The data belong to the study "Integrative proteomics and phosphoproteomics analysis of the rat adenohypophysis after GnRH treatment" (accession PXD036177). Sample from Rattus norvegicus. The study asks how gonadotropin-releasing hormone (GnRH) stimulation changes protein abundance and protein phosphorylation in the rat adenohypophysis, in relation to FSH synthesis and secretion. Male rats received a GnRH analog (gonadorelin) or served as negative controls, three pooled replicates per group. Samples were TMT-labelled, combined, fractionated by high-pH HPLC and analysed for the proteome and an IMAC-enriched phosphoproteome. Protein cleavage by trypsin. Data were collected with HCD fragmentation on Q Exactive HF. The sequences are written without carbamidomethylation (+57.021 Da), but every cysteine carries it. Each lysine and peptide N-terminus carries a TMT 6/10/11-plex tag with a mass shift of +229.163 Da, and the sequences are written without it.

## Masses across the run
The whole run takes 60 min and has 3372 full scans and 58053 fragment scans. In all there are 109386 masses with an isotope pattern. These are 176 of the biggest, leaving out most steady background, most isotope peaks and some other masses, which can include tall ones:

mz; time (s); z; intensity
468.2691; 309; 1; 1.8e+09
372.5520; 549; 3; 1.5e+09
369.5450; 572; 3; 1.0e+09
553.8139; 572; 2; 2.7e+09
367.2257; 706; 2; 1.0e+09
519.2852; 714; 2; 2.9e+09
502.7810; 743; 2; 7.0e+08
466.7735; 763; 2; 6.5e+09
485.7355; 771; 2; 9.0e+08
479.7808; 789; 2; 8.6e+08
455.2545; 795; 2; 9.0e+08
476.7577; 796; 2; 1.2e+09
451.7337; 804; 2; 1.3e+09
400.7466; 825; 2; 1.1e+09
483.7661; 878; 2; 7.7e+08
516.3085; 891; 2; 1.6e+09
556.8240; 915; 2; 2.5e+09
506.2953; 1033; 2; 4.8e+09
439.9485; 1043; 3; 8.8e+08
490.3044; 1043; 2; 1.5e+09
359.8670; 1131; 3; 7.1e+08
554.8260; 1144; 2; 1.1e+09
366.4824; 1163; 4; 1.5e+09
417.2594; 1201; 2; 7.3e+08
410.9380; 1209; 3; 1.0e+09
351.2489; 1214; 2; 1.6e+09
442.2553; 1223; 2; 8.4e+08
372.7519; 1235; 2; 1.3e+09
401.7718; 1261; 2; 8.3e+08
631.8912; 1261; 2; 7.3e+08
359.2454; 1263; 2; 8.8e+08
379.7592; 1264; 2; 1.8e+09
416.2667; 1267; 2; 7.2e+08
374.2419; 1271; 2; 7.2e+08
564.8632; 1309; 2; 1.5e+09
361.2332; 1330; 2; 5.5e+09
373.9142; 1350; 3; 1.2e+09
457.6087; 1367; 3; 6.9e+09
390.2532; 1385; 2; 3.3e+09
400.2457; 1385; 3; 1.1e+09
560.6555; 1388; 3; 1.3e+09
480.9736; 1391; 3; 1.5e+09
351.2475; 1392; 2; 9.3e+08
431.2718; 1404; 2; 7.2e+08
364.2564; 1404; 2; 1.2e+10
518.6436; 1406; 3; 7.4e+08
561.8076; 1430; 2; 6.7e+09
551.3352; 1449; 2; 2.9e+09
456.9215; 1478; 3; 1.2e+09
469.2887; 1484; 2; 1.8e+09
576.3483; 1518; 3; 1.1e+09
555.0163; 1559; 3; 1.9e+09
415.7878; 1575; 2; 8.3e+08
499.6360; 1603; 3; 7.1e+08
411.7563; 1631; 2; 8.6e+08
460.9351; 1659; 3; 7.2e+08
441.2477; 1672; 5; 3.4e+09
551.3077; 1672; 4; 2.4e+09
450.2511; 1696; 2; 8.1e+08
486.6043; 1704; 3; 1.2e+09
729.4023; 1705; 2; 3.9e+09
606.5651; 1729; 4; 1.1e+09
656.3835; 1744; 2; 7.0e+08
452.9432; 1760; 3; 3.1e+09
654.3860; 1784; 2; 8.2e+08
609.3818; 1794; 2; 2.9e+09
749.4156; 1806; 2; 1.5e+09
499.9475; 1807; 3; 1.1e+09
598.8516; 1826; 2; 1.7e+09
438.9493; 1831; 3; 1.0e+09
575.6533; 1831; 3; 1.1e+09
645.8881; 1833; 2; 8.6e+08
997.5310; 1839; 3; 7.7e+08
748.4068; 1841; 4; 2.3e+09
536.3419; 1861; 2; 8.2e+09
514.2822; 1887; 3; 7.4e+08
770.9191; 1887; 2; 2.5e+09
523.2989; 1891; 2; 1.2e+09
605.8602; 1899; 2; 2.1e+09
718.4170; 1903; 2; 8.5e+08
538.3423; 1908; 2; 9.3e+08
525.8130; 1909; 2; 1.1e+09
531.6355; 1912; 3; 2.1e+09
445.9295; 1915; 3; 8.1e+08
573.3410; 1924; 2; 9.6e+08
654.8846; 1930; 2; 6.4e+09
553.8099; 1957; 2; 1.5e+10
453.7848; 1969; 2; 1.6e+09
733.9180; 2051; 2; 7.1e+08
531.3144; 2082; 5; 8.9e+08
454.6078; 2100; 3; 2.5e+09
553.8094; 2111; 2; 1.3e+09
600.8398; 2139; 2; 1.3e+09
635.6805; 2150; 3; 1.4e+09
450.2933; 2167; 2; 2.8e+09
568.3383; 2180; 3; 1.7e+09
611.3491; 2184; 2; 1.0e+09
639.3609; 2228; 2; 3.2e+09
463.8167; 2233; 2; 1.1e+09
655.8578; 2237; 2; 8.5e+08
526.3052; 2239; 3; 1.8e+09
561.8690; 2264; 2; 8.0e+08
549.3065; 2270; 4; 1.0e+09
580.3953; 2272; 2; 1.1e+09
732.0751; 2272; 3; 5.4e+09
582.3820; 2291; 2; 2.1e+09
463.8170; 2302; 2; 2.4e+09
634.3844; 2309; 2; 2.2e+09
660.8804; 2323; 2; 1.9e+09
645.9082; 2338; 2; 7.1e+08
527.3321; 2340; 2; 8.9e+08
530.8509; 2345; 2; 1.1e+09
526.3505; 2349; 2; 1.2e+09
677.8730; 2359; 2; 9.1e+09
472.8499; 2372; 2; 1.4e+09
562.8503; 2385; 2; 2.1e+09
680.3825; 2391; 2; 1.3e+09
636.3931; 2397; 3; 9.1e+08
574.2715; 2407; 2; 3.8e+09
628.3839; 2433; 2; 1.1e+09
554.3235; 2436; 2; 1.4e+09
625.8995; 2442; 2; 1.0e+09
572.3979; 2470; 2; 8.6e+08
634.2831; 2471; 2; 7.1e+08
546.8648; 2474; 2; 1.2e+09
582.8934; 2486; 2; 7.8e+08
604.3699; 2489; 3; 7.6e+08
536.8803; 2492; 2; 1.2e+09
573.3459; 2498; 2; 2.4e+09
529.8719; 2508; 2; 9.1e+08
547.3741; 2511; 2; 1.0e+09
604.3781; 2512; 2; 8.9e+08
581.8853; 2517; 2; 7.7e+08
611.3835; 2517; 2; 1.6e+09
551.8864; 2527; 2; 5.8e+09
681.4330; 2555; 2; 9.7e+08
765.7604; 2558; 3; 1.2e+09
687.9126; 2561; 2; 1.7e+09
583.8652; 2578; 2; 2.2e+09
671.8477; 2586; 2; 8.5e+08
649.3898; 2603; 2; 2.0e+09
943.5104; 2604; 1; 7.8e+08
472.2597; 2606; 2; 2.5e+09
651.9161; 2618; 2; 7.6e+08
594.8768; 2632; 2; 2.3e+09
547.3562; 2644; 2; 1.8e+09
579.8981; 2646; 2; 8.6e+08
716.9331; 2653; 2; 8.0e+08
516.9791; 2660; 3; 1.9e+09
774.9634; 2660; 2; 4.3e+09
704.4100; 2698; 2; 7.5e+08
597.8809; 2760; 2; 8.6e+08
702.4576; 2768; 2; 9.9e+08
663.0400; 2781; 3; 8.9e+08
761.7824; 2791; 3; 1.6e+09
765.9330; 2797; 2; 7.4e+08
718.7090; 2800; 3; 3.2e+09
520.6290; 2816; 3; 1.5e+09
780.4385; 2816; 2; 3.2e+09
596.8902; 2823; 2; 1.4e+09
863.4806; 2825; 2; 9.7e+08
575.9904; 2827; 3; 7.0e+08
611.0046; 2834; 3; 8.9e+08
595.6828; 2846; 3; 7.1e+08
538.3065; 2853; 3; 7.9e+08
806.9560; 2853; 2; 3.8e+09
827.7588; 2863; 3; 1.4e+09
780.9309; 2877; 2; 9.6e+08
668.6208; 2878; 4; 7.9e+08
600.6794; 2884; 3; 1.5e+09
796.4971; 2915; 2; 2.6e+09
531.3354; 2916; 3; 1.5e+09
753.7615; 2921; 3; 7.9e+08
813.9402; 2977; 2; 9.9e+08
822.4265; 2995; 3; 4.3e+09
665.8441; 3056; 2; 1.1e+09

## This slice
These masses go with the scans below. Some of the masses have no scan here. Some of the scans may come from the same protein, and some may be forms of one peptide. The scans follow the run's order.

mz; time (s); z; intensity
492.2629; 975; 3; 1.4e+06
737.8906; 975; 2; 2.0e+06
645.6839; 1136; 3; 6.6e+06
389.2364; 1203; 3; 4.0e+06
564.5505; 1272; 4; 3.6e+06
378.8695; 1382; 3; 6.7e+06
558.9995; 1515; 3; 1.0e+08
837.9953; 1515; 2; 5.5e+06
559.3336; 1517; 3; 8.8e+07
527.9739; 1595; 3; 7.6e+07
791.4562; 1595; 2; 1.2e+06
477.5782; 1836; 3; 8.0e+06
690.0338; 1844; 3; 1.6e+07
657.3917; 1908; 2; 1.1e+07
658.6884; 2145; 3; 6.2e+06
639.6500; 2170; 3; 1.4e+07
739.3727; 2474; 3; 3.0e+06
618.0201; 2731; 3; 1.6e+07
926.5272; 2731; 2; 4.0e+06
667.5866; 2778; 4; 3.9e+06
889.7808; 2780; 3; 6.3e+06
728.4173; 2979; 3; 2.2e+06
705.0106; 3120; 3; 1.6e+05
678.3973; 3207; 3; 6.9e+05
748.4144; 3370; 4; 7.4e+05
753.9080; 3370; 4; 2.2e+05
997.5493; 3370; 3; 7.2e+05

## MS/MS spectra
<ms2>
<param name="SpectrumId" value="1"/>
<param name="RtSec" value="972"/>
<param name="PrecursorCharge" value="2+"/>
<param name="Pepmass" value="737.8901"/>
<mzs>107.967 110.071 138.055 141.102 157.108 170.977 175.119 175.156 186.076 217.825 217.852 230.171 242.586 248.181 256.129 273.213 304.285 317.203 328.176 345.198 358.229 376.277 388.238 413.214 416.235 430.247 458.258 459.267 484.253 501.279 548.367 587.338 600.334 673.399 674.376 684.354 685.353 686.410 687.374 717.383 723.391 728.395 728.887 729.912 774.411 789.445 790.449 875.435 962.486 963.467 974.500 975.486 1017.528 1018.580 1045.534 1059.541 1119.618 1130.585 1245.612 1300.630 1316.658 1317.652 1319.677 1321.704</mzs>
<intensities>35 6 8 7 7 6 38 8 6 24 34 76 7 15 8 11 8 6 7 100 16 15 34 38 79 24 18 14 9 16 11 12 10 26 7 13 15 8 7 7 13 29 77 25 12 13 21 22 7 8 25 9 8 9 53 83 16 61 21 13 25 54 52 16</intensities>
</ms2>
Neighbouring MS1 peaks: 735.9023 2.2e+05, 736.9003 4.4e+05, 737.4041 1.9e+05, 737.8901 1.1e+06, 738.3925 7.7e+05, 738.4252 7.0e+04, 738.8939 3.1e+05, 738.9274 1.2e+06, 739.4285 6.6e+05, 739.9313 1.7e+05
Peak labels:
m/z 175.119: y1 +R
m/z 430.247: y4 +PAS
m/z 501.279: y5 +A
m/z 687.374: y7 +SV
m/z 774.411: y8 +S
m/z 962.486: y10 +ST
m/z 1059.541: y11 +P
m/z 1130.585: y12 +A
m/z 345.198: b1 +D
m/z 416.235: b2 +A
m/z 875.435: b7
m/z 974.500: b8 +V
m/z 1045.534: b9 +A
m/z 157.108: y1-H2O
m/z 413.214: y4-NH3
m/z 484.253: y5-NH3
m/z 317.203: a1
m/z 388.238: a2
m/z 728.887: prec-H2O²⁺
m/z 256.129: int APS
m/z 230.171: cleaved tag
ID: DAPSTSSVAPASR
How sure: 99%
Protein: Equilibrative nucleoside transporter 3 (Slc29a3, Q80WK7)

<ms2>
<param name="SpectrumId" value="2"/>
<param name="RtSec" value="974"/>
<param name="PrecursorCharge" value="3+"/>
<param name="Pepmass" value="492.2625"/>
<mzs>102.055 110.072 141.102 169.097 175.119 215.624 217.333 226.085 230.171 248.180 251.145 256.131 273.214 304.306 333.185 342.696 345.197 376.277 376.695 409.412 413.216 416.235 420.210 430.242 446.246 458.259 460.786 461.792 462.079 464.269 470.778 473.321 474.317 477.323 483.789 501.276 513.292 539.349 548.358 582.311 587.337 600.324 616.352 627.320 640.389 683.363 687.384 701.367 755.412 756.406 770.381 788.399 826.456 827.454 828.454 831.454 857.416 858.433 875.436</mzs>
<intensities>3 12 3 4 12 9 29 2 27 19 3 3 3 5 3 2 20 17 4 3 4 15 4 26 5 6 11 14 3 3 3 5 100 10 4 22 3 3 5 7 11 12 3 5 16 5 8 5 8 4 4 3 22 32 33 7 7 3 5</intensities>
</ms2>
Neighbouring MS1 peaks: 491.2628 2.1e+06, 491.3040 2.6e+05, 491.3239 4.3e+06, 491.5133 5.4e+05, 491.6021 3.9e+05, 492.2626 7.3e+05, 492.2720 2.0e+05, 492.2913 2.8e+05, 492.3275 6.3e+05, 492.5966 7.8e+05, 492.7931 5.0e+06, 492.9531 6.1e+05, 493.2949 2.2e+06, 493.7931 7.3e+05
Same neutral mass as scan 1, in a different charge state and at about the same time. The peaks in common include scan 1's b1, b2, b7, y1, y4, y5 and y7.
Peak labels:
m/z 175.119: y1 +R
m/z 333.185: y3 +AS
m/z 430.242: y4 +P
m/z 215.624: y4²⁺
m/z 501.276: y5 +A
m/z 251.145: y5²⁺
m/z 687.384: y7 +SV
m/z 345.197: b1 +D
m/z 416.235: b2 +A
m/z 513.292: b3 +P
m/z 600.324: b4 +S
m/z 701.367: b5 +T
m/z 788.399: b6 +S
m/z 875.436: b7 +S
m/z 413.216: y4-NH3
m/z 756.406: y8-H2O
m/z 858.433: y9-NH3
m/z 582.311: b4-H2O
m/z 683.363: b5-H2O
m/z 770.381: b6-H2O
m/z 857.416: b7-H2O
m/z 256.131: int APS
m/z 230.171: cleaved tag
ID: DAPSTSSVAPASR
How sure: 99%
Protein: Equilibrative nucleoside transporter 3 (Slc29a3, Q80WK7)

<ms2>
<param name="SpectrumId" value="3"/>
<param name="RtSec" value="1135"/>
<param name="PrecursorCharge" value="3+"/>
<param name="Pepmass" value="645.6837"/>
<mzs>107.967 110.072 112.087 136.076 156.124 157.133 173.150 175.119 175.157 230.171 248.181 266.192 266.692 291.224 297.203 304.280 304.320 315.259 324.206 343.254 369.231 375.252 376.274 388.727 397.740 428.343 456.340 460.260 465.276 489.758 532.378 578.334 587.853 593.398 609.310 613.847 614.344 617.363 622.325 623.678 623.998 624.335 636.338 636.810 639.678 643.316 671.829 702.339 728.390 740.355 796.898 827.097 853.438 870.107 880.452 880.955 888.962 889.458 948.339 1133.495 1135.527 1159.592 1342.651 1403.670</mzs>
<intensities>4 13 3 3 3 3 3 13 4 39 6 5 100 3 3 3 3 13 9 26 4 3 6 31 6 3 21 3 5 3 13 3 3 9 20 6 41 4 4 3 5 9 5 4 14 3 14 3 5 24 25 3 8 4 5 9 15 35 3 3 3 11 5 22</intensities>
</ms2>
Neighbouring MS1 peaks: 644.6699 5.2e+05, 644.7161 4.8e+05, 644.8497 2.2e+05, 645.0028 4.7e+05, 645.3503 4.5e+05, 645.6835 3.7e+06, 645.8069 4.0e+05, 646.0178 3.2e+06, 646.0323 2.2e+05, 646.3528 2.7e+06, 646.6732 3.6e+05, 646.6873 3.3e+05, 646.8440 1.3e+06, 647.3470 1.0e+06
Peak labels:
m/z 175.119: y1 +R
m/z 532.378: y2 +K
m/z 266.692: y2²⁺
m/z 324.206: y3²⁺ +D
m/z 388.727: y4²⁺ +E
m/z 489.758: y6²⁺ +SD
m/z 643.316: y9²⁺ +SGY
m/z 1342.651: y10 +G
m/z 671.829: y10²⁺
m/z 740.355: y11²⁺ +H
m/z 796.898: y12²⁺ +I
m/z 343.254: b1 +I
m/z 456.340: b2 +I
m/z 593.398: b3 +H
m/z 297.203: b3²⁺
m/z 369.231: b5²⁺ +GS
m/z 397.740: b6²⁺ +G
m/z 1159.592: b9 +YSD
m/z 1403.670: b11 +ED
m/z 702.339: b11²⁺
m/z 315.259: a1
m/z 428.343: a2
m/z 639.678: prec-H2O³⁺
m/z 110.072: imm. H
m/z 112.087: imm. R-NH3
m/z 136.076: imm. Y
m/z 230.171: cleaved tag
ID: IIHGSGYSDEDKR
How sure: 60%
Alternative assignments: IIHGSGYSDEDRK (prob. 40%)
The evidence is split between these peptides.
Protein: Guanine nucleotide-binding protein G(q) subunit alpha (Gnaq, P82471), if the peptide is right

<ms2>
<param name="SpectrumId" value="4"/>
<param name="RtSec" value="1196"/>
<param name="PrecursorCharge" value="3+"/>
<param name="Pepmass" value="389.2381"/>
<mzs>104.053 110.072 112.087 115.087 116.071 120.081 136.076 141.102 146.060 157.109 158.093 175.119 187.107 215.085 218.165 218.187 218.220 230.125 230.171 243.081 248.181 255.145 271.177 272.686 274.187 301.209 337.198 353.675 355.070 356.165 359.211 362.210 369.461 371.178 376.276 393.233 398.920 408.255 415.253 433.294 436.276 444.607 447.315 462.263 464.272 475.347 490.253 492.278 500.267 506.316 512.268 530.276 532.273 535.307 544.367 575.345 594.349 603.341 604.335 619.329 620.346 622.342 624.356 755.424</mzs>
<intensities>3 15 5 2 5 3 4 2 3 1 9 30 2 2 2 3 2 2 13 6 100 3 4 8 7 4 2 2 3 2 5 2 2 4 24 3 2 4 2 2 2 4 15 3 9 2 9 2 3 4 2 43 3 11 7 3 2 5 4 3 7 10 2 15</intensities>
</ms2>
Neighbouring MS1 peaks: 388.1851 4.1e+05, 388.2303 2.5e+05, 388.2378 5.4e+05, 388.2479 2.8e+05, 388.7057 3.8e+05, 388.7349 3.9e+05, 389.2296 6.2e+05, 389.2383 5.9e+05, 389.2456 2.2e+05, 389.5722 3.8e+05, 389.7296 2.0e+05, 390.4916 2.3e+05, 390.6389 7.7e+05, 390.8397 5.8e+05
Peak labels:
m/z 376.276: y1 +K
m/z 447.315: y2 +A
m/z 544.367: y3 +P
m/z 272.686: y3²⁺
m/z 301.209: b1 +A
m/z 464.272: b2 +Y
m/z 535.307: b3 +A
m/z 622.342: b4 +S
m/z 604.335: b4-H2O
m/z 436.276: a2
m/z 594.349: a4
m/z 136.076: imm. Y
m/z 230.171: cleaved tag
ID: AYASPAK
How sure: 98%
Protein: Glutamine amidotransferase-like class 1 domain-containing protein 1 (Gatd1, M0R4Z8)

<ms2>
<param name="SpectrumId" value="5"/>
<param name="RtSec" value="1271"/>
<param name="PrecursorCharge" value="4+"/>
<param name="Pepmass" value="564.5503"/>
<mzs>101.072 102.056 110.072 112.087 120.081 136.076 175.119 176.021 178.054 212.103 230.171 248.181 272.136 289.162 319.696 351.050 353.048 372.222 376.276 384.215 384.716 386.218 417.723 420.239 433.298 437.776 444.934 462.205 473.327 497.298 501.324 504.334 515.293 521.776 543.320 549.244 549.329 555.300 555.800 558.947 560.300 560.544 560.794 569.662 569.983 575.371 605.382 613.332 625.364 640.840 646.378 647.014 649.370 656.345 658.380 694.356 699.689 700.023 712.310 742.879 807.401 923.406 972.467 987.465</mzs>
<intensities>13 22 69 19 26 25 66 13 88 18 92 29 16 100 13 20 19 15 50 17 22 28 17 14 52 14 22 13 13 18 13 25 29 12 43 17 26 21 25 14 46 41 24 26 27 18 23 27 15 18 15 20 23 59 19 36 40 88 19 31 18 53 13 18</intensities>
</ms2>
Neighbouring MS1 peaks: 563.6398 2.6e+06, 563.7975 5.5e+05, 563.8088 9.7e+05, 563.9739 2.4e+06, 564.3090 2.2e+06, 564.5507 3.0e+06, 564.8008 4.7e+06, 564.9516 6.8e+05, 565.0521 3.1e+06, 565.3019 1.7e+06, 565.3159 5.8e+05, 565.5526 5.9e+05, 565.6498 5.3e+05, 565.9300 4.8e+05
Peak labels:
m/z 175.119: y1 +R
m/z 289.162: y2 +N
m/z 549.244: y4 +ME
m/z 712.310: y5 +Y
m/z 923.406: y7 +PN
m/z 462.205: y7²⁺
m/z 640.840: y8²⁺ +K
m/z 742.879: y10²⁺ +GF
m/z 807.401: y11²⁺ +E
m/z 386.218: b4²⁺
m/z 444.934: b7³⁺ +GFK
m/z 515.293: b9³⁺ +PN
m/z 613.332: b11³⁺ +YM
m/z 656.345: b12³⁺ +E
m/z 694.356: b13³⁺ +N
m/z 272.136: y2-NH3
m/z 497.298: b2-NH3
m/z 625.364: b3-NH3
m/z 658.380: b7-NH3²⁺
m/z 560.300: prec-NH3⁴⁺
m/z 101.072: imm. Q
m/z 102.056: imm. E
m/z 112.087: imm. R-NH3
m/z 120.081: imm. F
m/z 136.076: imm. Y
m/z 230.171: cleaved tag
ID: RQQEGFKPNYMENR
How sure: 99%
Protein: Paraspeckle component 1 (Pspc1, Q4KLH4)

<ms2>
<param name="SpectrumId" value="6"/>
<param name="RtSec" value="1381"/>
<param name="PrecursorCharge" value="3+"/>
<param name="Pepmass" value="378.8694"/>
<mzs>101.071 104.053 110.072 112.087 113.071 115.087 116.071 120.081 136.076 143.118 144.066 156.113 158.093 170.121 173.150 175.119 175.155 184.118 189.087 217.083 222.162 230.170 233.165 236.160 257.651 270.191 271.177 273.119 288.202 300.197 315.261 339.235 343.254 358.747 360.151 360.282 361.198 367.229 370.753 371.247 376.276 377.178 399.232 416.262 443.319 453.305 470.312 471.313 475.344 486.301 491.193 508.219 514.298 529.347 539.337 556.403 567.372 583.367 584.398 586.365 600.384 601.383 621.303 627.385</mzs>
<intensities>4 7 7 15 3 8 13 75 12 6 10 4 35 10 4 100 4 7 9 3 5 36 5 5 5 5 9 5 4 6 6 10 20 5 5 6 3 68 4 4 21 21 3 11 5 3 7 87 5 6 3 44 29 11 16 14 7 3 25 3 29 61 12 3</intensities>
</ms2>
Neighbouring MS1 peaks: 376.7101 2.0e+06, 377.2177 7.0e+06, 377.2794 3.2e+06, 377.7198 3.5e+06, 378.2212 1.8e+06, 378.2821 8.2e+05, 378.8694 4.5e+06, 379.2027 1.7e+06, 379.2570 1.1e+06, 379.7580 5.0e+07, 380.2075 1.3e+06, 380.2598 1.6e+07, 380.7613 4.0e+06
Peak labels:
m/z 175.119: y1 +R
m/z 377.178: y3 +SD
m/z 508.219: y4 +M
m/z 621.303: y5 +L
m/z 367.229: b1 +H
m/z 184.118: b1²⁺
m/z 514.298: b2 +F
m/z 257.651: b2²⁺
m/z 627.385: b3 +L
m/z 158.093: y1-NH3
m/z 273.119: y2-NH3
m/z 360.151: y3-NH3
m/z 491.193: y4-NH3
m/z 339.235: a1
m/z 486.301: a2
m/z 104.053: imm. M
m/z 110.072: imm. H
m/z 112.087: imm. R-NH3
m/z 120.081: imm. F
m/z 230.170: cleaved tag
ID: HFLMSDR
How sure: 99%
Protein: Beta-arrestin-2 (Arrb2, P29067)

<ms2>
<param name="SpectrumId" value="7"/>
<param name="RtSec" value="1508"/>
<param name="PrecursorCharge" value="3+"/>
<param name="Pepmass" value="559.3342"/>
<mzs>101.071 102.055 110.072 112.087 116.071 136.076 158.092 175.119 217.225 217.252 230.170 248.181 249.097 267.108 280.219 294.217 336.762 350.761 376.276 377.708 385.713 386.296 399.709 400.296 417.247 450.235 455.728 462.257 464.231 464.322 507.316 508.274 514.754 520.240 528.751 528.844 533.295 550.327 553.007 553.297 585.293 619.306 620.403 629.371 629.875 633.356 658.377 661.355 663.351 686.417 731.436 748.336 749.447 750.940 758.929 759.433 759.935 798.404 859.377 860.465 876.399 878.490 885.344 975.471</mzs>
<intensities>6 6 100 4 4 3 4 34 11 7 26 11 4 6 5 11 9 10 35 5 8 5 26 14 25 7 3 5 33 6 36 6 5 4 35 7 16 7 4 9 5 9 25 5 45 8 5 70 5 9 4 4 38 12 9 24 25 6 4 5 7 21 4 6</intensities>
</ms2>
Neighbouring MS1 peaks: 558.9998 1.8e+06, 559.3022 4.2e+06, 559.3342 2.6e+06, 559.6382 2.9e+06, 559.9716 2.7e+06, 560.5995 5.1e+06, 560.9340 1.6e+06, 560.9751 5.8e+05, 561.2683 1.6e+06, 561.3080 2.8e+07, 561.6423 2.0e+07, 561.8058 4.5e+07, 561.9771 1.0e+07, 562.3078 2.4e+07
Peak labels:
m/z 175.119: y1 +R
m/z 417.247: y3 +LE
m/z 619.306: y5 +SD
m/z 748.336: y6 +E
m/z 876.399: y7 +Q
m/z 975.471: y8 +V
m/z 294.217: b1²⁺ +K
m/z 350.761: b2²⁺ +I
m/z 400.296: b3²⁺ +V
m/z 464.322: b4²⁺ +Q
m/z 528.844: b5²⁺ +E
m/z 629.875: b7²⁺ +SD
m/z 686.417: b8²⁺ +L
m/z 750.940: b9²⁺ +E
m/z 158.092: y1-NH3
m/z 859.377: y7-NH3
m/z 101.071: imm. Q
m/z 102.055: imm. E
m/z 112.087: imm. R-NH3
m/z 230.170: cleaved tag
ID: KIVQESDLER with an M+1 precursor
How sure: 99%
Protein: Alpha-1,3/1,6-mannosyltransferase ALG2 (Alg2, A6KJG8)

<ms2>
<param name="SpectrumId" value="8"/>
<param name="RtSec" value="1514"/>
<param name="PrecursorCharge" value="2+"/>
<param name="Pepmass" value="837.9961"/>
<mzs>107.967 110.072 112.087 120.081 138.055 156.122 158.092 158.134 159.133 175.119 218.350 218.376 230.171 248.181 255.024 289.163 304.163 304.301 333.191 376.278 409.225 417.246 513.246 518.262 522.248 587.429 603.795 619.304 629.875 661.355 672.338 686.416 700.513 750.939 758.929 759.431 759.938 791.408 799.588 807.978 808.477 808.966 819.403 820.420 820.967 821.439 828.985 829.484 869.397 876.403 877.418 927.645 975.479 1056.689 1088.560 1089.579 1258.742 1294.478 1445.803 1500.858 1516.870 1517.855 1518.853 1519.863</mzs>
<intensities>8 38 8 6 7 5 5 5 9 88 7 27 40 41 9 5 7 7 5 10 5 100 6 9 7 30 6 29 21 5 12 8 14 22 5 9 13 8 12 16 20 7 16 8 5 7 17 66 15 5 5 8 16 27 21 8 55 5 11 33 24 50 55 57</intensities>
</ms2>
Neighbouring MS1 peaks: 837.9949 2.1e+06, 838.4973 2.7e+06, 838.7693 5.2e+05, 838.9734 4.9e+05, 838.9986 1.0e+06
Peak labels:
m/z 175.119: y1 +R
m/z 304.163: y2 +E
m/z 417.246: y3 +L
m/z 619.304: y5 +SD
m/z 876.403: y7 +QE
m/z 975.479: y8 +V
m/z 1088.560: y9 +I
m/z 587.429: b1 +K
m/z 700.513: b2 +I
m/z 799.588: b3 +V
m/z 927.645: b4 +Q
m/z 1056.689: b5 +E
m/z 1258.742: b7 +SD
m/z 629.875: b7²⁺
m/z 686.416: b8²⁺ +L
m/z 1500.858: b9 +E
m/z 750.939: b9²⁺
m/z 158.092: y1-NH3
m/z 828.985: prec-H2O²⁺
m/z 829.484: prec-NH3²⁺
m/z 112.087: imm. R-NH3
m/z 230.171: cleaved tag
ID: KIVQESDLER
How sure: 99%
Protein: Alpha-1,3/1,6-mannosyltransferase ALG2 (Alg2, A6KJG8)

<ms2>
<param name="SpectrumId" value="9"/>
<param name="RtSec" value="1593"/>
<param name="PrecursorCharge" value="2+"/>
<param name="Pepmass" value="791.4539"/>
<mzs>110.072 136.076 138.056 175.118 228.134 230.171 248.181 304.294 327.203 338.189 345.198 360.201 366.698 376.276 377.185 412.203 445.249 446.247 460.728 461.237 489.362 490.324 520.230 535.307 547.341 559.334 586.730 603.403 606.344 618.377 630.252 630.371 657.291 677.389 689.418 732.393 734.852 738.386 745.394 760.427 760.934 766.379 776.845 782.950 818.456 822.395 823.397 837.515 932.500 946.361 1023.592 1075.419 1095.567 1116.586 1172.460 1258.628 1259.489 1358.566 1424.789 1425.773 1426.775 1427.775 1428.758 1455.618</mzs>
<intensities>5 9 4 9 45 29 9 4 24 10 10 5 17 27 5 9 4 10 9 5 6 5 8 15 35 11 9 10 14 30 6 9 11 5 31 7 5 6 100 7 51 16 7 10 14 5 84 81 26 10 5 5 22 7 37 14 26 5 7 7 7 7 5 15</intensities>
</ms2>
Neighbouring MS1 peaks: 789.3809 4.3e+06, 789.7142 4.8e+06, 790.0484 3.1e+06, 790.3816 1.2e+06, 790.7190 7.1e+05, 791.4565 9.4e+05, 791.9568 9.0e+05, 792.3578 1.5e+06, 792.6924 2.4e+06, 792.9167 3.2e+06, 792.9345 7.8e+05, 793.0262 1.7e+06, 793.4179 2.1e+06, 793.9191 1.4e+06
Peak labels:
m/z 376.276: y1 +K
m/z 489.362: y2 +L
m/z 603.403: y3 +N
m/z 837.515: y5 +PH
m/z 1023.592: y7 +AD
m/z 345.198: b1 +D
m/z 446.247: b2 +T
m/z 559.334: b3 +I
m/z 630.371: b4 +A
m/z 745.394: b5 +D
m/z 782.950: prec-NH3²⁺
m/z 110.072: imm. H
m/z 230.171: cleaved tag
ID: DTIADPHNLK
How sure: 99%
Protein: Oxaloacetate tautomerase Fahd2a, mitochondrial (Fahd2a, B2RYW9)
Probable co-eluting peptide: FSAACGPPVSPECEHCGQR/3 at m/z 792.36, with y1 175.118, y3 360.201, y4 520.230, b3 535.307, b4 606.344, y5 657.291, b5 766.379, b6 823.397, y7 946.361, y9 1172.460, y10 1259.489, y11 1358.566, y12 1455.618

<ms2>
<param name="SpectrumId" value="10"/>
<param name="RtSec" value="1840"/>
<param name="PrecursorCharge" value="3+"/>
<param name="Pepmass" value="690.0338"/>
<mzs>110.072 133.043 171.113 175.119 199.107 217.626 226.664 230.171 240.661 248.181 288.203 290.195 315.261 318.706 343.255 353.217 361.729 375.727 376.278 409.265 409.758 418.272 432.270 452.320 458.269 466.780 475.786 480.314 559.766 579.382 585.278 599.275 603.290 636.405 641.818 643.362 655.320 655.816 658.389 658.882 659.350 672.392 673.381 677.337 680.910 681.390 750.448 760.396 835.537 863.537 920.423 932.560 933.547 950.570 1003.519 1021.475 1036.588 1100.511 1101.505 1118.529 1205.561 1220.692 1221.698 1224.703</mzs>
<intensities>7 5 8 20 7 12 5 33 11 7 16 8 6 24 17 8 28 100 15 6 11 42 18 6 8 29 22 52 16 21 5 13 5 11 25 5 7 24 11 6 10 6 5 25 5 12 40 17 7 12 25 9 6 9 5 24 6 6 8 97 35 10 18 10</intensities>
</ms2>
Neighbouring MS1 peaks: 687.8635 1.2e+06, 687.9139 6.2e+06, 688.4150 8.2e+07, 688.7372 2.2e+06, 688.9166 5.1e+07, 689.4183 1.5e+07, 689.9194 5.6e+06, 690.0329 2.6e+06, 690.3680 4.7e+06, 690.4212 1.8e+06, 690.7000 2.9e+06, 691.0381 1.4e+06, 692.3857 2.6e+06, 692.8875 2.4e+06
Peak labels:
m/z 175.119: y1 +R
m/z 288.203: y2 +L
m/z 659.350: y5 +NQE
m/z 760.396: y6 +T
m/z 920.423: y7 +C
m/z 1021.475: y8 +T
m/z 1118.529: y9 +P
m/z 559.766: y9²⁺
m/z 1205.561: y10 +S
m/z 603.290: y10²⁺
m/z 343.255: b1 +L
m/z 480.314: b2 +H
m/z 240.661: b2²⁺
m/z 579.382: b3 +V
m/z 290.195: b3²⁺
m/z 636.405: b4 +G
m/z 318.706: b4²⁺
m/z 750.448: b5 +N
m/z 375.727: b5²⁺
m/z 863.537: b6 +I
m/z 432.270: b6²⁺
m/z 950.570: b7 +S
m/z 475.786: b7²⁺
m/z 1100.511: y9-H2O
m/z 1101.505: y9-NH3
m/z 932.560: b7-H2O
m/z 466.780: b7-H2O²⁺
m/z 315.261: a1
m/z 452.320: a2
m/z 835.537: a6
m/z 171.113: int PT-CO
m/z 199.107: int PT
m/z 110.072: imm. H
m/z 133.043: imm. C(cam)
m/z 230.171: cleaved tag
ID: LHVGNISPTCTNQELR
How sure: 99%
Protein: RNA-binding protein 4B (Rbm4b, Q64LC9)

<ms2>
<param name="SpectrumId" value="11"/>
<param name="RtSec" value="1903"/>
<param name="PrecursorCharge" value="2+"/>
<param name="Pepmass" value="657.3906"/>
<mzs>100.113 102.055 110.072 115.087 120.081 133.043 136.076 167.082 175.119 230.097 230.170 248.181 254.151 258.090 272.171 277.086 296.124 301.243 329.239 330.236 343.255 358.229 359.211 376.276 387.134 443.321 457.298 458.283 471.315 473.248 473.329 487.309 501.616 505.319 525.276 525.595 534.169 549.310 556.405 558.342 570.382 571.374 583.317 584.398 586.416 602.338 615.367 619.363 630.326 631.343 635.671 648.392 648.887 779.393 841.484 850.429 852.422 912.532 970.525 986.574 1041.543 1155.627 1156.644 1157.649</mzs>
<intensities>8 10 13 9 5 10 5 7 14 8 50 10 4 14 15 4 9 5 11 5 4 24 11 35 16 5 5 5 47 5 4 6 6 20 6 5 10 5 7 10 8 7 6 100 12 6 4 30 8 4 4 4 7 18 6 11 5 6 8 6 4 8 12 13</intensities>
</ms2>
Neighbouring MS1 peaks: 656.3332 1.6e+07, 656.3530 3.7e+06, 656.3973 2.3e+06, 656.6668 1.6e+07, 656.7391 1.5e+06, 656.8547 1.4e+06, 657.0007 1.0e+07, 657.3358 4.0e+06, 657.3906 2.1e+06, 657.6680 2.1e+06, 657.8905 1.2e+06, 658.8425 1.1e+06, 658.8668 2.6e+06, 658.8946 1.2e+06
Peak labels:
m/z 175.119: y1 +R
m/z 630.326: y5
m/z 359.211: b1 +E
m/z 458.283: b2 +V
m/z 571.374: b3 +L
m/z 912.532: b6 +INN
m/z 648.392: prec-H2O²⁺
m/z 648.887: prec-NH3²⁺
m/z 102.055: imm. E
m/z 230.170: cleaved tag
ID: EVLINNINR
How sure: 90%
Protein: Eukaryotic translation initiation factor 2 subunit 1 (Eif2s1, P68101)

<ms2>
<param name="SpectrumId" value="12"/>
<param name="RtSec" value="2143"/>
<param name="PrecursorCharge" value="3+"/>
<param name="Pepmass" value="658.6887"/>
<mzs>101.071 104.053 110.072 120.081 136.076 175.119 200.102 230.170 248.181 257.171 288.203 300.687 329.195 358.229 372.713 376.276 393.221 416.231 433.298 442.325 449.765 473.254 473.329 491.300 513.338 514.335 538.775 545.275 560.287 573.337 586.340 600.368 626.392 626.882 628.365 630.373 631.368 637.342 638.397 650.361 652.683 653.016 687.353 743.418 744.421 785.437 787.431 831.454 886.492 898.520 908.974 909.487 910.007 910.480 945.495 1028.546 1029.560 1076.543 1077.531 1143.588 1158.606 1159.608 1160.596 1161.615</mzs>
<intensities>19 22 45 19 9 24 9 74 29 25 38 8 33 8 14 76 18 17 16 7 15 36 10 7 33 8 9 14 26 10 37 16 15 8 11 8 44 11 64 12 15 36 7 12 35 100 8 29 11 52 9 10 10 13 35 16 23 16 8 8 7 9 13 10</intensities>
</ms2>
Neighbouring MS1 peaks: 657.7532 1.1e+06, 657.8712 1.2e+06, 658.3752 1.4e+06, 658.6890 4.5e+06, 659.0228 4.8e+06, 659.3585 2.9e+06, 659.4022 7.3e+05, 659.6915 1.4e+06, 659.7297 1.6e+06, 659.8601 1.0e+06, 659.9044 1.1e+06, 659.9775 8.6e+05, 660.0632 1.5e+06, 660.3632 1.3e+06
Peak labels:
m/z 376.276: y1 +K
m/z 513.338: y2 +H
m/z 257.171: y2²⁺
m/z 600.368: y3 +S
m/z 300.687: y3²⁺
m/z 329.195: y4²⁺ +G
m/z 744.421: y5 +S
m/z 372.713: y5²⁺
m/z 831.454: y6 +S
m/z 416.231: y6²⁺
m/z 945.495: y7 +N
m/z 1076.543: y8 +M
m/z 538.775: y8²⁺
m/z 358.229: b1 +Q
m/z 473.254: b2 +D
m/z 586.340: b3 +L
m/z 785.437: b5 +AQ
m/z 898.520: b6 +L
m/z 1029.560: b7 +M
m/z 652.683: prec-H2O³⁺
m/z 653.016: prec-NH3³⁺
m/z 200.102: int AQ
m/z 101.071: imm. Q
m/z 104.053: imm. M
m/z 110.072: imm. H
m/z 230.170: cleaved tag
ID: QDLAQLMNSSGSHK
How sure: 99%
Protein: COP9 signalosome complex subunit 4 (Cops4, Q68FS2)

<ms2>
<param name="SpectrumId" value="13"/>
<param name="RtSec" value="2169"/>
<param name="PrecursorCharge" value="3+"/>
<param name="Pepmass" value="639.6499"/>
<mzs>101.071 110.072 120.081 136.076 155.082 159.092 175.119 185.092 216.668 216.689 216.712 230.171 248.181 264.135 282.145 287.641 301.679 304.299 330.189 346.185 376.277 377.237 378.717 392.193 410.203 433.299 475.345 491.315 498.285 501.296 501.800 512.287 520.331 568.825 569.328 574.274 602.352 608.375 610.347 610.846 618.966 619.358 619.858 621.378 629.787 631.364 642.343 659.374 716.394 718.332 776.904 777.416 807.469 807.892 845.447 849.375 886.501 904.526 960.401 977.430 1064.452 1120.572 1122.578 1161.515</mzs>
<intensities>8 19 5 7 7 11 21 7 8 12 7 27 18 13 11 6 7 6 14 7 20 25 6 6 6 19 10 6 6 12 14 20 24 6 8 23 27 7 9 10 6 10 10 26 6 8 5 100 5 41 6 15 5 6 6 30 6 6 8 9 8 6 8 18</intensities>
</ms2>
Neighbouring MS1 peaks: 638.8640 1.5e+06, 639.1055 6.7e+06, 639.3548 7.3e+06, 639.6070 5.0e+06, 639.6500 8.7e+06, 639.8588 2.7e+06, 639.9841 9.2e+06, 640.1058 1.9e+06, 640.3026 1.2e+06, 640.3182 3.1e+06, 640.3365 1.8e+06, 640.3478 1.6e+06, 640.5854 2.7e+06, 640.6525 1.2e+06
Peak labels:
m/z 175.119: y1 +R
m/z 346.185: y3 +GN
m/z 574.274: y5 +PM
m/z 287.641: y5²⁺
m/z 718.332: y7 +GS
m/z 849.375: y8 +M
m/z 977.430: y9 +Q
m/z 1064.452: y10 +S
m/z 1161.515: y11 +P
m/z 629.787: y12²⁺ +P
m/z 377.237: b1 +F
m/z 602.352: b3 +PQ
m/z 659.374: b4 +G
m/z 960.401: y9-NH3
m/z 642.343: b4-NH3
m/z 155.082: int GP
m/z 185.092: int PS
m/z 264.135: int PPS-H2O
m/z 282.145: int PPS
m/z 410.203: int PPSQ
m/z 101.071: imm. Q
m/z 120.081: imm. F
m/z 230.171: cleaved tag
ID: FPQGPPSQMGSPMGNR
How sure: 99%
Protein: Paraspeckle component 1 (Pspc1, Q4KLH4)

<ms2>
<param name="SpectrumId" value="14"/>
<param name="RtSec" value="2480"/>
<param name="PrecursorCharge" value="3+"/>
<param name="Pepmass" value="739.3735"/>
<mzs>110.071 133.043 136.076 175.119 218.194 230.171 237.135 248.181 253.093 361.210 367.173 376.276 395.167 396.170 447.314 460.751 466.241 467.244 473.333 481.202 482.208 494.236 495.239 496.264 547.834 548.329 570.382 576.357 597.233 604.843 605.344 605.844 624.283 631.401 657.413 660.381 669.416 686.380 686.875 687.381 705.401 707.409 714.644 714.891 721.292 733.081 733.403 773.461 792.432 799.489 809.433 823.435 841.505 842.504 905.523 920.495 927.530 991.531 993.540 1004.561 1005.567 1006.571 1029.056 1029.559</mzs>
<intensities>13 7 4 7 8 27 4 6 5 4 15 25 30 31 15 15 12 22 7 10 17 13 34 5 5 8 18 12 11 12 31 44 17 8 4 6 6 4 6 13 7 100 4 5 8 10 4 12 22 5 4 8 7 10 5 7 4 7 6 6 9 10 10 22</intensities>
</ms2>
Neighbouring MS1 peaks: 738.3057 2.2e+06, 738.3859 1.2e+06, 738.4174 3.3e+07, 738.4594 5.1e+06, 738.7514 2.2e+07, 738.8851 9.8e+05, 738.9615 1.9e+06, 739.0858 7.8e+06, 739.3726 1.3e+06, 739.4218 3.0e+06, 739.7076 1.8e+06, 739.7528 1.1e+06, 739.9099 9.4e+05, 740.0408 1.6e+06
Peak labels:
m/z 376.276: y1 +K
m/z 447.314: y2 +A
m/z 576.357: y3 +E
m/z 705.401: y4 +E
m/z 792.432: y5 +S
m/z 905.523: y6 +L
m/z 660.381: b4
m/z 773.461: b5 +I
m/z 920.495: b6 +M(ox)
m/z 991.531: b7 +A
m/z 687.381: y4-H2O
m/z 133.043: imm. C(cam)
m/z 230.171: cleaved tag
ID: TLESIM(ox)ACCLSEEAK
How sure: 99%
Protein: Guanine nucleotide-binding protein G(q) subunit alpha (Gnaq, P82471)
Probable co-eluting peptide: MLFKDDYPSSPPK/3 at m/z 738.08, with y2 473.333, y3 570.382, y4 657.413, y6 841.505, y7 1004.561

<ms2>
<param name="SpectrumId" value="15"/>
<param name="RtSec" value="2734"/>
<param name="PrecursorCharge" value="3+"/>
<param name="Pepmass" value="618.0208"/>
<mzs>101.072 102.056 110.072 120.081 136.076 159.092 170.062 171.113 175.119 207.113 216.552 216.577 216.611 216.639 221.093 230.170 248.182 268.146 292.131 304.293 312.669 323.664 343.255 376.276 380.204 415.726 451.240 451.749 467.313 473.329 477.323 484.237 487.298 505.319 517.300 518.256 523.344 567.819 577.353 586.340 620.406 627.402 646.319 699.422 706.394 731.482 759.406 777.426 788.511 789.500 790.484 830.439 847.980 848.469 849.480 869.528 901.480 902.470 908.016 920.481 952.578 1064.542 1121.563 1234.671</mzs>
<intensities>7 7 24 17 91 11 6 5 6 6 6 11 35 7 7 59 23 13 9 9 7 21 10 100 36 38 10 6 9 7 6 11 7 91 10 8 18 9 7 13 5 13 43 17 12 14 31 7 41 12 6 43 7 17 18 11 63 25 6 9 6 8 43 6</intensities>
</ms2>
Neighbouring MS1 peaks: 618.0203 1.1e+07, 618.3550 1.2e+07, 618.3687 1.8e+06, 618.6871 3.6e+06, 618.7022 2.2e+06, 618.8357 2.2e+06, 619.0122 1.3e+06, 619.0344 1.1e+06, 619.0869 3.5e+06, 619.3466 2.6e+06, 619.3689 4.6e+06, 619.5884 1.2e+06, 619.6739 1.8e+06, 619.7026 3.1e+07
Peak labels:
m/z 376.276: y1 +K
m/z 505.319: y2 +E
m/z 731.482: y4 +IL
m/z 788.511: y5 +G
m/z 518.256: b2 +CQ
m/z 646.319: b3 +Q
m/z 759.406: b4 +L
m/z 830.439: b5 +A
m/z 901.480: b6 +A
m/z 1064.542: b7 +Y
m/z 1121.563: b8 +G
m/z 171.113: int GI
m/z 221.093: int YG
m/z 292.131: int AYG
m/z 101.072: imm. Q
m/z 102.056: imm. E
m/z 136.076: imm. Y
m/z 230.170: cleaved tag
ID: CQQLAAYGILEK
How sure: 99%
Protein: COP9 signalosome complex subunit 4 (Cops4, Q68FS2)

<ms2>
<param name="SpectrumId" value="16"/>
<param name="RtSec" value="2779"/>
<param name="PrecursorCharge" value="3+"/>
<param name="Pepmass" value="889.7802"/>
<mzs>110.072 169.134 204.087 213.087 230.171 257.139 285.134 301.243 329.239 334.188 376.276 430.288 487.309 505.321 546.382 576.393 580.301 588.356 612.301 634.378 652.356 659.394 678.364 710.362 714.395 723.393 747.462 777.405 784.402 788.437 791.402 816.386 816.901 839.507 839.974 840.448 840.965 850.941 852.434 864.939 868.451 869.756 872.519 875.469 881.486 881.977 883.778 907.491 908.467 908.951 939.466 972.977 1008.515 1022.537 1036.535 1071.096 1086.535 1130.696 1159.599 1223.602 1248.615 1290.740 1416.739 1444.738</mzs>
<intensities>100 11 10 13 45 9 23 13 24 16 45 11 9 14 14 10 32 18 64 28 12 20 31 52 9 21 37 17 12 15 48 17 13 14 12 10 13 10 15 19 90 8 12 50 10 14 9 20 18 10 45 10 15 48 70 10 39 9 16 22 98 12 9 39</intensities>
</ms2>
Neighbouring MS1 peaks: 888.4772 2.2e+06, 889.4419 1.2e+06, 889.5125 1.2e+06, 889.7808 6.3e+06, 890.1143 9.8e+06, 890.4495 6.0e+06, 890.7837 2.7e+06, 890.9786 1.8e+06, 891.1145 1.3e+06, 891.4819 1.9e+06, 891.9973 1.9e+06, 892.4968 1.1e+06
Peak labels:
m/z 376.276: y1 +K
m/z 505.321: y2 +E
m/z 652.356: y3 +M(ox)
m/z 723.393: y4 +A
m/z 852.434: y5 +E
m/z 939.466: y6 +S
m/z 1086.535: y7 +F
m/z 1223.602: y8 +H
m/z 612.301: y8²⁺
m/z 710.362: y10²⁺ +PV
m/z 329.239: b1 +V
m/z 430.288: b2 +T
m/z 487.309: b3 +G
m/z 634.378: b4 +F
m/z 747.462: b5 +L
m/z 907.491: b6 +C
m/z 1036.535: b7 +E
m/z 1248.615: b9 +PD
m/z 1444.738: b11 +PV
m/z 791.402: b12²⁺ +H
m/z 864.939: b13²⁺ +F
m/z 972.977: b15²⁺ +SE
m/z 588.356: y3-CH4SO
m/z 659.394: y4-CH4SO
m/z 788.437: y5-CH4SO
m/z 875.469: y6-CH4SO
m/z 1022.537: y7-CH4SO
m/z 1159.599: y8-CH4SO
m/z 580.301: y8-CH4SO²⁺
m/z 678.364: y10-CH4SO²⁺
m/z 301.243: a1
m/z 1416.739: a11
m/z 868.451: prec-CH4SO³⁺
m/z 883.778: prec-H2O³⁺
m/z 213.087: int PD
m/z 257.139: int HF-CO
m/z 285.134: int HF
m/z 334.188: int PVH
m/z 110.072: imm. H
m/z 230.171: cleaved tag
ID: VTGFLCEPDPVHFSEAM(ox)EK
How sure: 99%
Protein: Alpha-1,3/1,6-mannosyltransferase ALG2 (Alg2, A6KJG8)

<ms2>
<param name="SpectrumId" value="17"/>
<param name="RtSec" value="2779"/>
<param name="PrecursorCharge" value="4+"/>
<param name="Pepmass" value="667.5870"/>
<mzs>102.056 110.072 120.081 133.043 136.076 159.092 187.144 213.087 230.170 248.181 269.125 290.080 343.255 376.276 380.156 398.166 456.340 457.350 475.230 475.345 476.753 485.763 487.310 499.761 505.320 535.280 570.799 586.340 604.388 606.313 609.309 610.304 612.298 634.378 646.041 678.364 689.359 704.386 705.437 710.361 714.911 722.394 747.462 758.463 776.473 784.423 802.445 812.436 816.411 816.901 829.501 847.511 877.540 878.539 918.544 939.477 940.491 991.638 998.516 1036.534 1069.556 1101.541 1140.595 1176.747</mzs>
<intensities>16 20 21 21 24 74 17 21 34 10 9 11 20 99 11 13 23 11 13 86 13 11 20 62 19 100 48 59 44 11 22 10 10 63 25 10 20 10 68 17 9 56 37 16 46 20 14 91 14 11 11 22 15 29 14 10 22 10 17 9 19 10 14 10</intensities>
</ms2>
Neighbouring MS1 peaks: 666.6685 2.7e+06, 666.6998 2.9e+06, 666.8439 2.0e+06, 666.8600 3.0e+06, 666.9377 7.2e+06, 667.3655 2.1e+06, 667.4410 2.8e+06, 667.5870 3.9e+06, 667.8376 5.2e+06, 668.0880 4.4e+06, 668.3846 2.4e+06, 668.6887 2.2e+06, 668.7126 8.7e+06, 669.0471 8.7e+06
The same neutral mass as scan 16, in a different charge state and at about the same time. Shared peaks include that scan's b4, b5, b7, y1, y2, y6, y8²⁺ and y10²⁺.
Peak labels:
m/z 376.276: y1 +K
m/z 505.320: y2 +E
m/z 939.477: y6
m/z 612.298: y8²⁺ +HF
m/z 710.361: y10²⁺ +PV
m/z 816.411: y12²⁺ +PD
m/z 487.310: b3 +VTG
m/z 634.378: b4 +F
m/z 747.462: b5 +L
m/z 1036.534: b7 +CE
m/z 678.364: y10-CH4SO²⁺
m/z 102.056: imm. E
m/z 110.072: imm. H
m/z 120.081: imm. F
m/z 133.043: imm. C(cam)
m/z 230.170: cleaved tag
ID: VTGFLCEPDPVHFSEAM(ox)EK
How sure: 99%
Protein: Alpha-1,3/1,6-mannosyltransferase ALG2 (Alg2, A6KJG8)

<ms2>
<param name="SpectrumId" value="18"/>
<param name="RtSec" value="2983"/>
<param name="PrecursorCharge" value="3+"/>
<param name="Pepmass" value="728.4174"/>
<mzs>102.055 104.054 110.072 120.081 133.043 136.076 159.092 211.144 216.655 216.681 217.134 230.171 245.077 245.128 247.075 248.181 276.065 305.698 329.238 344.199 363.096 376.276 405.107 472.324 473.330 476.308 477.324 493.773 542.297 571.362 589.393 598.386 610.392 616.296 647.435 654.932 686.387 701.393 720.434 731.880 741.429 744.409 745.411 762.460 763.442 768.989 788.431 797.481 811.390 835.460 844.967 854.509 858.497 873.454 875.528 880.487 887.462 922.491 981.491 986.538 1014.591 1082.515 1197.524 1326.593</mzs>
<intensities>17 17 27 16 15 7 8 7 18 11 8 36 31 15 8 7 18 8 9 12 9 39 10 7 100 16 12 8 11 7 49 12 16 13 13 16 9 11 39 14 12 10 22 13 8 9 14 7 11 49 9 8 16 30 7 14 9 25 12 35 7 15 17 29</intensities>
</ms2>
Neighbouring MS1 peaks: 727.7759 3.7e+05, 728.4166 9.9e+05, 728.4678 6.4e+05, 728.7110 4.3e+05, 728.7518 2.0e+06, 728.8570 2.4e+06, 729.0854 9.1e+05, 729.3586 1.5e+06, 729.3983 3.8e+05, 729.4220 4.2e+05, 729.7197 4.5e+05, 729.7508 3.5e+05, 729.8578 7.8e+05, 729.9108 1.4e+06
Peak labels:
m/z 376.276: y1 +K
m/z 473.330: y2 +P
m/z 610.392: y3 +H
m/z 305.698: y3²⁺
m/z 741.429: y4 +M
m/z 854.509: y5 +L
m/z 744.409: b6
m/z 873.454: b7 +E
m/z 986.538: b8 +L
m/z 344.199: int PFV
m/z 102.055: imm. E
m/z 104.054: imm. M
m/z 110.072: imm. H
m/z 120.081: imm. F
m/z 230.171: cleaved tag
ID: GGDVSVELPFVLMHPK
How sure: 99%
Protein: Beta-arrestin-2 (Arrb2, P29067)

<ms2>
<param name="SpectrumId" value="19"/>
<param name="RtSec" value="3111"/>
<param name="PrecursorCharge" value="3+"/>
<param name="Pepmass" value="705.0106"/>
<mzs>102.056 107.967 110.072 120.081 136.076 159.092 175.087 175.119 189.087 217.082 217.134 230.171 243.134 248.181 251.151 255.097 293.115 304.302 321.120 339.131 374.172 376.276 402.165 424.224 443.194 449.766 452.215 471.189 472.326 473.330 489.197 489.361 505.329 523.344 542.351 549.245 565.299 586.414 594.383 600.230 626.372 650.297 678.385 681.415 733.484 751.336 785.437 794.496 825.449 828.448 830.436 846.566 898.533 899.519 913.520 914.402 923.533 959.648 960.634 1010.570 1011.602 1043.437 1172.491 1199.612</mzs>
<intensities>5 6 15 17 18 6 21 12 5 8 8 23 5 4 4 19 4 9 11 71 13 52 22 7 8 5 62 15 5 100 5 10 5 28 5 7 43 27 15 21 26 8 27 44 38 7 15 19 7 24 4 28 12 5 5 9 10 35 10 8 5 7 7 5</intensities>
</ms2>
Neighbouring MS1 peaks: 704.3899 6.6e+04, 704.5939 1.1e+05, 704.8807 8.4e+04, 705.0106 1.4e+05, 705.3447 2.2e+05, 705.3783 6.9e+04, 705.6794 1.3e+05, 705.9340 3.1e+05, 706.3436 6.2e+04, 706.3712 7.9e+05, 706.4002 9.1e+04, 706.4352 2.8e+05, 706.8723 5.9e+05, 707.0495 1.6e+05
Peak labels:
m/z 175.119: y1 +R
m/z 549.245: y5
m/z 650.297: y6 +T
m/z 751.336: y7 +T
m/z 914.402: y8 +Y
m/z 1043.437: y9 +E
m/z 1172.491: y10 +E
m/z 626.372: b4
m/z 828.448: b5 +W(ox)
m/z 1199.612: b8 +IEE
m/z 923.533: b6-H2O
m/z 102.056: imm. E
m/z 136.076: imm. Y
m/z 159.092: imm. W
m/z 230.171: cleaved tag
ID: APIDW(ox)IEEYTTGMADR
How sure: 40%
Protein: Alpha-1,3/1,6-mannosyltransferase ALG2 (Alg2, A6KJG8), if the peptide is right

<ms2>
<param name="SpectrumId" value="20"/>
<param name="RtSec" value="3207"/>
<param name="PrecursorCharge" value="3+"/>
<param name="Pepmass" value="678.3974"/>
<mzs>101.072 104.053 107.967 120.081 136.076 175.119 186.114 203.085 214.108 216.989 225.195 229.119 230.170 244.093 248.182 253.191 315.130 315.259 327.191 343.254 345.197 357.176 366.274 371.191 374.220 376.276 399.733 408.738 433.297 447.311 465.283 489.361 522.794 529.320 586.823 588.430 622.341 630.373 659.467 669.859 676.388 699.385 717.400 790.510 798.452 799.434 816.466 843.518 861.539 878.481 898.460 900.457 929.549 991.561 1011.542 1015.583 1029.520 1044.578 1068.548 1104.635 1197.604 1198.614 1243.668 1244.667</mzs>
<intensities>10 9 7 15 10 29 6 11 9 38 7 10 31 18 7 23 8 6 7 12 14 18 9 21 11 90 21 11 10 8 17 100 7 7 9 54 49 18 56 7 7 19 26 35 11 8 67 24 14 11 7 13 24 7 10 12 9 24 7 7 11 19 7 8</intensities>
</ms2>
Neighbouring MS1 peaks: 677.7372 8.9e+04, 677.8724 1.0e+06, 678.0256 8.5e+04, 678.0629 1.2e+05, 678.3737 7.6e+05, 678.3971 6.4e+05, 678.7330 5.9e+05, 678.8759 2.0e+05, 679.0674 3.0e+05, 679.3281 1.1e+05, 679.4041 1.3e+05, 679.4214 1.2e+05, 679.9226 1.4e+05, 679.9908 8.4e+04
Peak labels:
m/z 376.276: y1 +K
m/z 489.361: y2 +I
m/z 588.430: y3 +V
m/z 659.467: y4 +A
m/z 790.510: y5 +M
m/z 861.539: y6 +A
m/z 1104.635: y8 +N(deam)Q
m/z 630.373: b4
m/z 717.400: b5 +S
m/z 816.466: b6 +V
m/z 929.549: b7 +L
m/z 1044.578: b8 +N(deam)
m/z 1243.668: b10 +QA
m/z 699.385: b5-H2O
m/z 798.452: b6-H2O
m/z 203.085: int AM
m/z 229.119: int LN(deam)
m/z 244.093: int N(deam)Q
m/z 315.130: int N(deam)QA
m/z 357.176: int LN(deam)Q
m/z 101.072: imm. Q
m/z 104.053: imm. M
m/z 230.170: cleaved tag
m/z 1244.667: b10 isotope
ID: TEGLSVLN(deam)QAMAVIK
How sure: 99%
Protein: Eukaryotic translation initiation factor 2 subunit 1 (Eif2s1, P68101)

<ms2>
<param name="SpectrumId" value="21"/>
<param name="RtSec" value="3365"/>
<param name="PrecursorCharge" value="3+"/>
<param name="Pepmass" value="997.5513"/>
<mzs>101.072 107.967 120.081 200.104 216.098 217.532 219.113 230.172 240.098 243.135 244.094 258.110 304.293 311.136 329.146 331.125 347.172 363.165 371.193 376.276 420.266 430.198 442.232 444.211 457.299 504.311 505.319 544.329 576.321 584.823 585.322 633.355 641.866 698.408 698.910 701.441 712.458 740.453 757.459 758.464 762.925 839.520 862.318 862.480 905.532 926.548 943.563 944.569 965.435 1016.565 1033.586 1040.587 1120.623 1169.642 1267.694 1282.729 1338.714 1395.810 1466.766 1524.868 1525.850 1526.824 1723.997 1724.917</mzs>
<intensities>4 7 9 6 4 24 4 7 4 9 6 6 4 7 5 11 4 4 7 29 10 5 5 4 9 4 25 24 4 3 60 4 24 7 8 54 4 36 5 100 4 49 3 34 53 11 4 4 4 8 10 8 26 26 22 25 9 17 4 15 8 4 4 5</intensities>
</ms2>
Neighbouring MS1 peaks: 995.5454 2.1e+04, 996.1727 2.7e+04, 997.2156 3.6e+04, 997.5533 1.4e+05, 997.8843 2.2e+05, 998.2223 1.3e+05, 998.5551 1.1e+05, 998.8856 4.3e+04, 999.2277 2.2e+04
Peak labels:
m/z 376.276: y1 +K
m/z 505.319: y2 +E
m/z 701.441: y4 +PV
m/z 758.464: y5 +G
m/z 905.532: y6 +F
m/z 1033.586: y7 +Q
m/z 1120.623: y8 +S
m/z 1267.694: y9 +F
m/z 1338.714: y10 +A
m/z 457.299: b2 +NL
m/z 544.329: b3 +S
m/z 740.453: b5 +PV
m/z 839.520: b6 +V
m/z 926.548: b7 +S
m/z 1040.587: b8 +N
m/z 1169.642: b9 +E
m/z 1282.729: b10 +L
m/z 1395.810: b11 +L
m/z 1524.868: b12 +E
m/z 1016.565: y7-NH3
m/z 712.458: a5
m/z 200.104: int QA
m/z 216.098: int SQ
m/z 219.113: int AF
m/z 240.098: int EQ-H2O
m/z 243.135: int EL
m/z 244.094: int NE
m/z 258.110: int EQ
m/z 311.136: int EQA-H2O
m/z 329.146: int EQA
m/z 331.125: int SNE
m/z 347.172: int QAF
m/z 363.165: int FSQ
m/z 371.193: int LEQ
m/z 430.198: int VSNE
m/z 442.232: int LEQA
m/z 444.211: int SNEL
m/z 101.072: imm. Q
m/z 120.081: imm. F
m/z 230.172: cleaved tag
ID: NLSPVVSNELLEQAFSQFGPVEK
How sure: 99%
Protein: Paraspeckle component 1 (Pspc1, Q4KLH4)

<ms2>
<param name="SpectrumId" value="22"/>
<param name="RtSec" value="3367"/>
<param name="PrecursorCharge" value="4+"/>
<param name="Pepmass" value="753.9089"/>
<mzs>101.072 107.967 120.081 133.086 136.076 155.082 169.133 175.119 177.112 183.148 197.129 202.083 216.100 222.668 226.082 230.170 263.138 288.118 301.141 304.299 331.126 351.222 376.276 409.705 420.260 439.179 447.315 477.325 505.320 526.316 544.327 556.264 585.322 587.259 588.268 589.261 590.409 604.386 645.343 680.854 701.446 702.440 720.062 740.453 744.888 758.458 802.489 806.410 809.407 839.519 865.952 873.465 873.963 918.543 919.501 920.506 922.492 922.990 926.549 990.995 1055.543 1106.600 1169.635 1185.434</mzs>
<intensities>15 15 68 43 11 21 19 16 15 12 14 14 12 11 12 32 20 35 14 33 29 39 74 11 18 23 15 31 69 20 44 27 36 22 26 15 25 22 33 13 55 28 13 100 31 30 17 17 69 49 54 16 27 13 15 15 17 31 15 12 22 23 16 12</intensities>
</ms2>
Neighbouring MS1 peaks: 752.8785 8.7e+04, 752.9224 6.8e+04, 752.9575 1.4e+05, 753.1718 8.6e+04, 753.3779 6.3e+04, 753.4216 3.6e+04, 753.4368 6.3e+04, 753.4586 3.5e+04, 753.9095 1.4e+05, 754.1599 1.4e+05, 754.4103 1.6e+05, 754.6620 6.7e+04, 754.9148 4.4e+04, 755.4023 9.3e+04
Peak labels: none
ID: no peptide assigned

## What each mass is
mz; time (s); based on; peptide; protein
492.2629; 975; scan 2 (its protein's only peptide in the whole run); DAPSTSSVAPASR; Slc29a3 (rests on one peptide)
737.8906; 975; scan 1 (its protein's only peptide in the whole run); DAPSTSSVAPASR; Slc29a3 (rests on one peptide)
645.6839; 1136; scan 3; IIHGSGYSDEDKR (uncertain); Gnaq, if the peptide is right
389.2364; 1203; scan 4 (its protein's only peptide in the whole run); AYASPAK; Gatd1 (rests on one peptide)
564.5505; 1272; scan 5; RQQEGFKPNYMENR; Pspc1
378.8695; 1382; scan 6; HFLMSDR; Arrb2
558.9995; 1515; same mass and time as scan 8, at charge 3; KIVQESDLER; Alg2
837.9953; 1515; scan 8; KIVQESDLER; Alg2
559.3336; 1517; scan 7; KIVQESDLER with an M+1 precursor; Alg2
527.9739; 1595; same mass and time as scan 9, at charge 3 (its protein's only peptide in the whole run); DTIADPHNLK; Fahd2a (rests on one peptide)
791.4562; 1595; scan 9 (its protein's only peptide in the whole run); DTIADPHNLK; Fahd2a (rests on one peptide)
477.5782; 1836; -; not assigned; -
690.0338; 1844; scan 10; LHVGNISPTCTNQELR; Rbm4b
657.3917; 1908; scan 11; EVLINNINR; Eif2s1
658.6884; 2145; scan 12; QDLAQLMNSSGSHK; Cops4
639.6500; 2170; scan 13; FPQGPPSQMGSPMGNR; Pspc1
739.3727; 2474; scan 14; TLESIM(ox)ACCLSEEAK; Gnaq
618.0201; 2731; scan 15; CQQLAAYGILEK; Cops4
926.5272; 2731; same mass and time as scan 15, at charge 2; CQQLAAYGILEK; Cops4
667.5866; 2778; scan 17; VTGFLCEPDPVHFSEAM(ox)EK; Alg2
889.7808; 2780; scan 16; VTGFLCEPDPVHFSEAM(ox)EK; Alg2
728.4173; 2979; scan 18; GGDVSVELPFVLMHPK; Arrb2
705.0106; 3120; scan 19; APIDW(ox)IEEYTTGMADR (only a guess); Alg2, if the peptide is right
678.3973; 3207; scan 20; TEGLSVLN(deam)QAMAVIK; Eif2s1
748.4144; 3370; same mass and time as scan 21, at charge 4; NLSPVVSNELLEQAFSQFGPVEK; Pspc1
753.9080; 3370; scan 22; not assigned; -
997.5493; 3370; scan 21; NLSPVVSNELLEQAFSQFGPVEK; Pspc1

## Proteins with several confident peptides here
- Scans 5, 13 and 21: 3 peptides of Paraspeckle component 1 (Pspc1, Q4KLH4). These scans cover residues 161-183, 373-386 and 466-481 of its 522 residues.
- Scans 6 and 18: 2 peptides of Beta-arrestin-2 (Arrb2, P29067). These scans cover residues 190-196 and 334-349 of its 410 residues.
- Scans 7, 8, 16 and 17: 2 peptides of Alpha-1,3/1,6-mannosyltransferase ALG2 (Alg2, A6KJG8). These scans cover residues 286-295 and 357-375 of its 415 residues. Scan 19 may belong here too.
- Scans 11 and 20: 2 peptides of Eukaryotic translation initiation factor 2 subunit 1 (Eif2s1, P68101). These scans cover residues 174-182 and 245-259 of its 315 residues.
- Scans 12 and 15: 2 peptides of COP9 signalosome complex subunit 4 (Cops4, Q68FS2). These scans cover residues 7-20 and 255-266 of its 406 residues.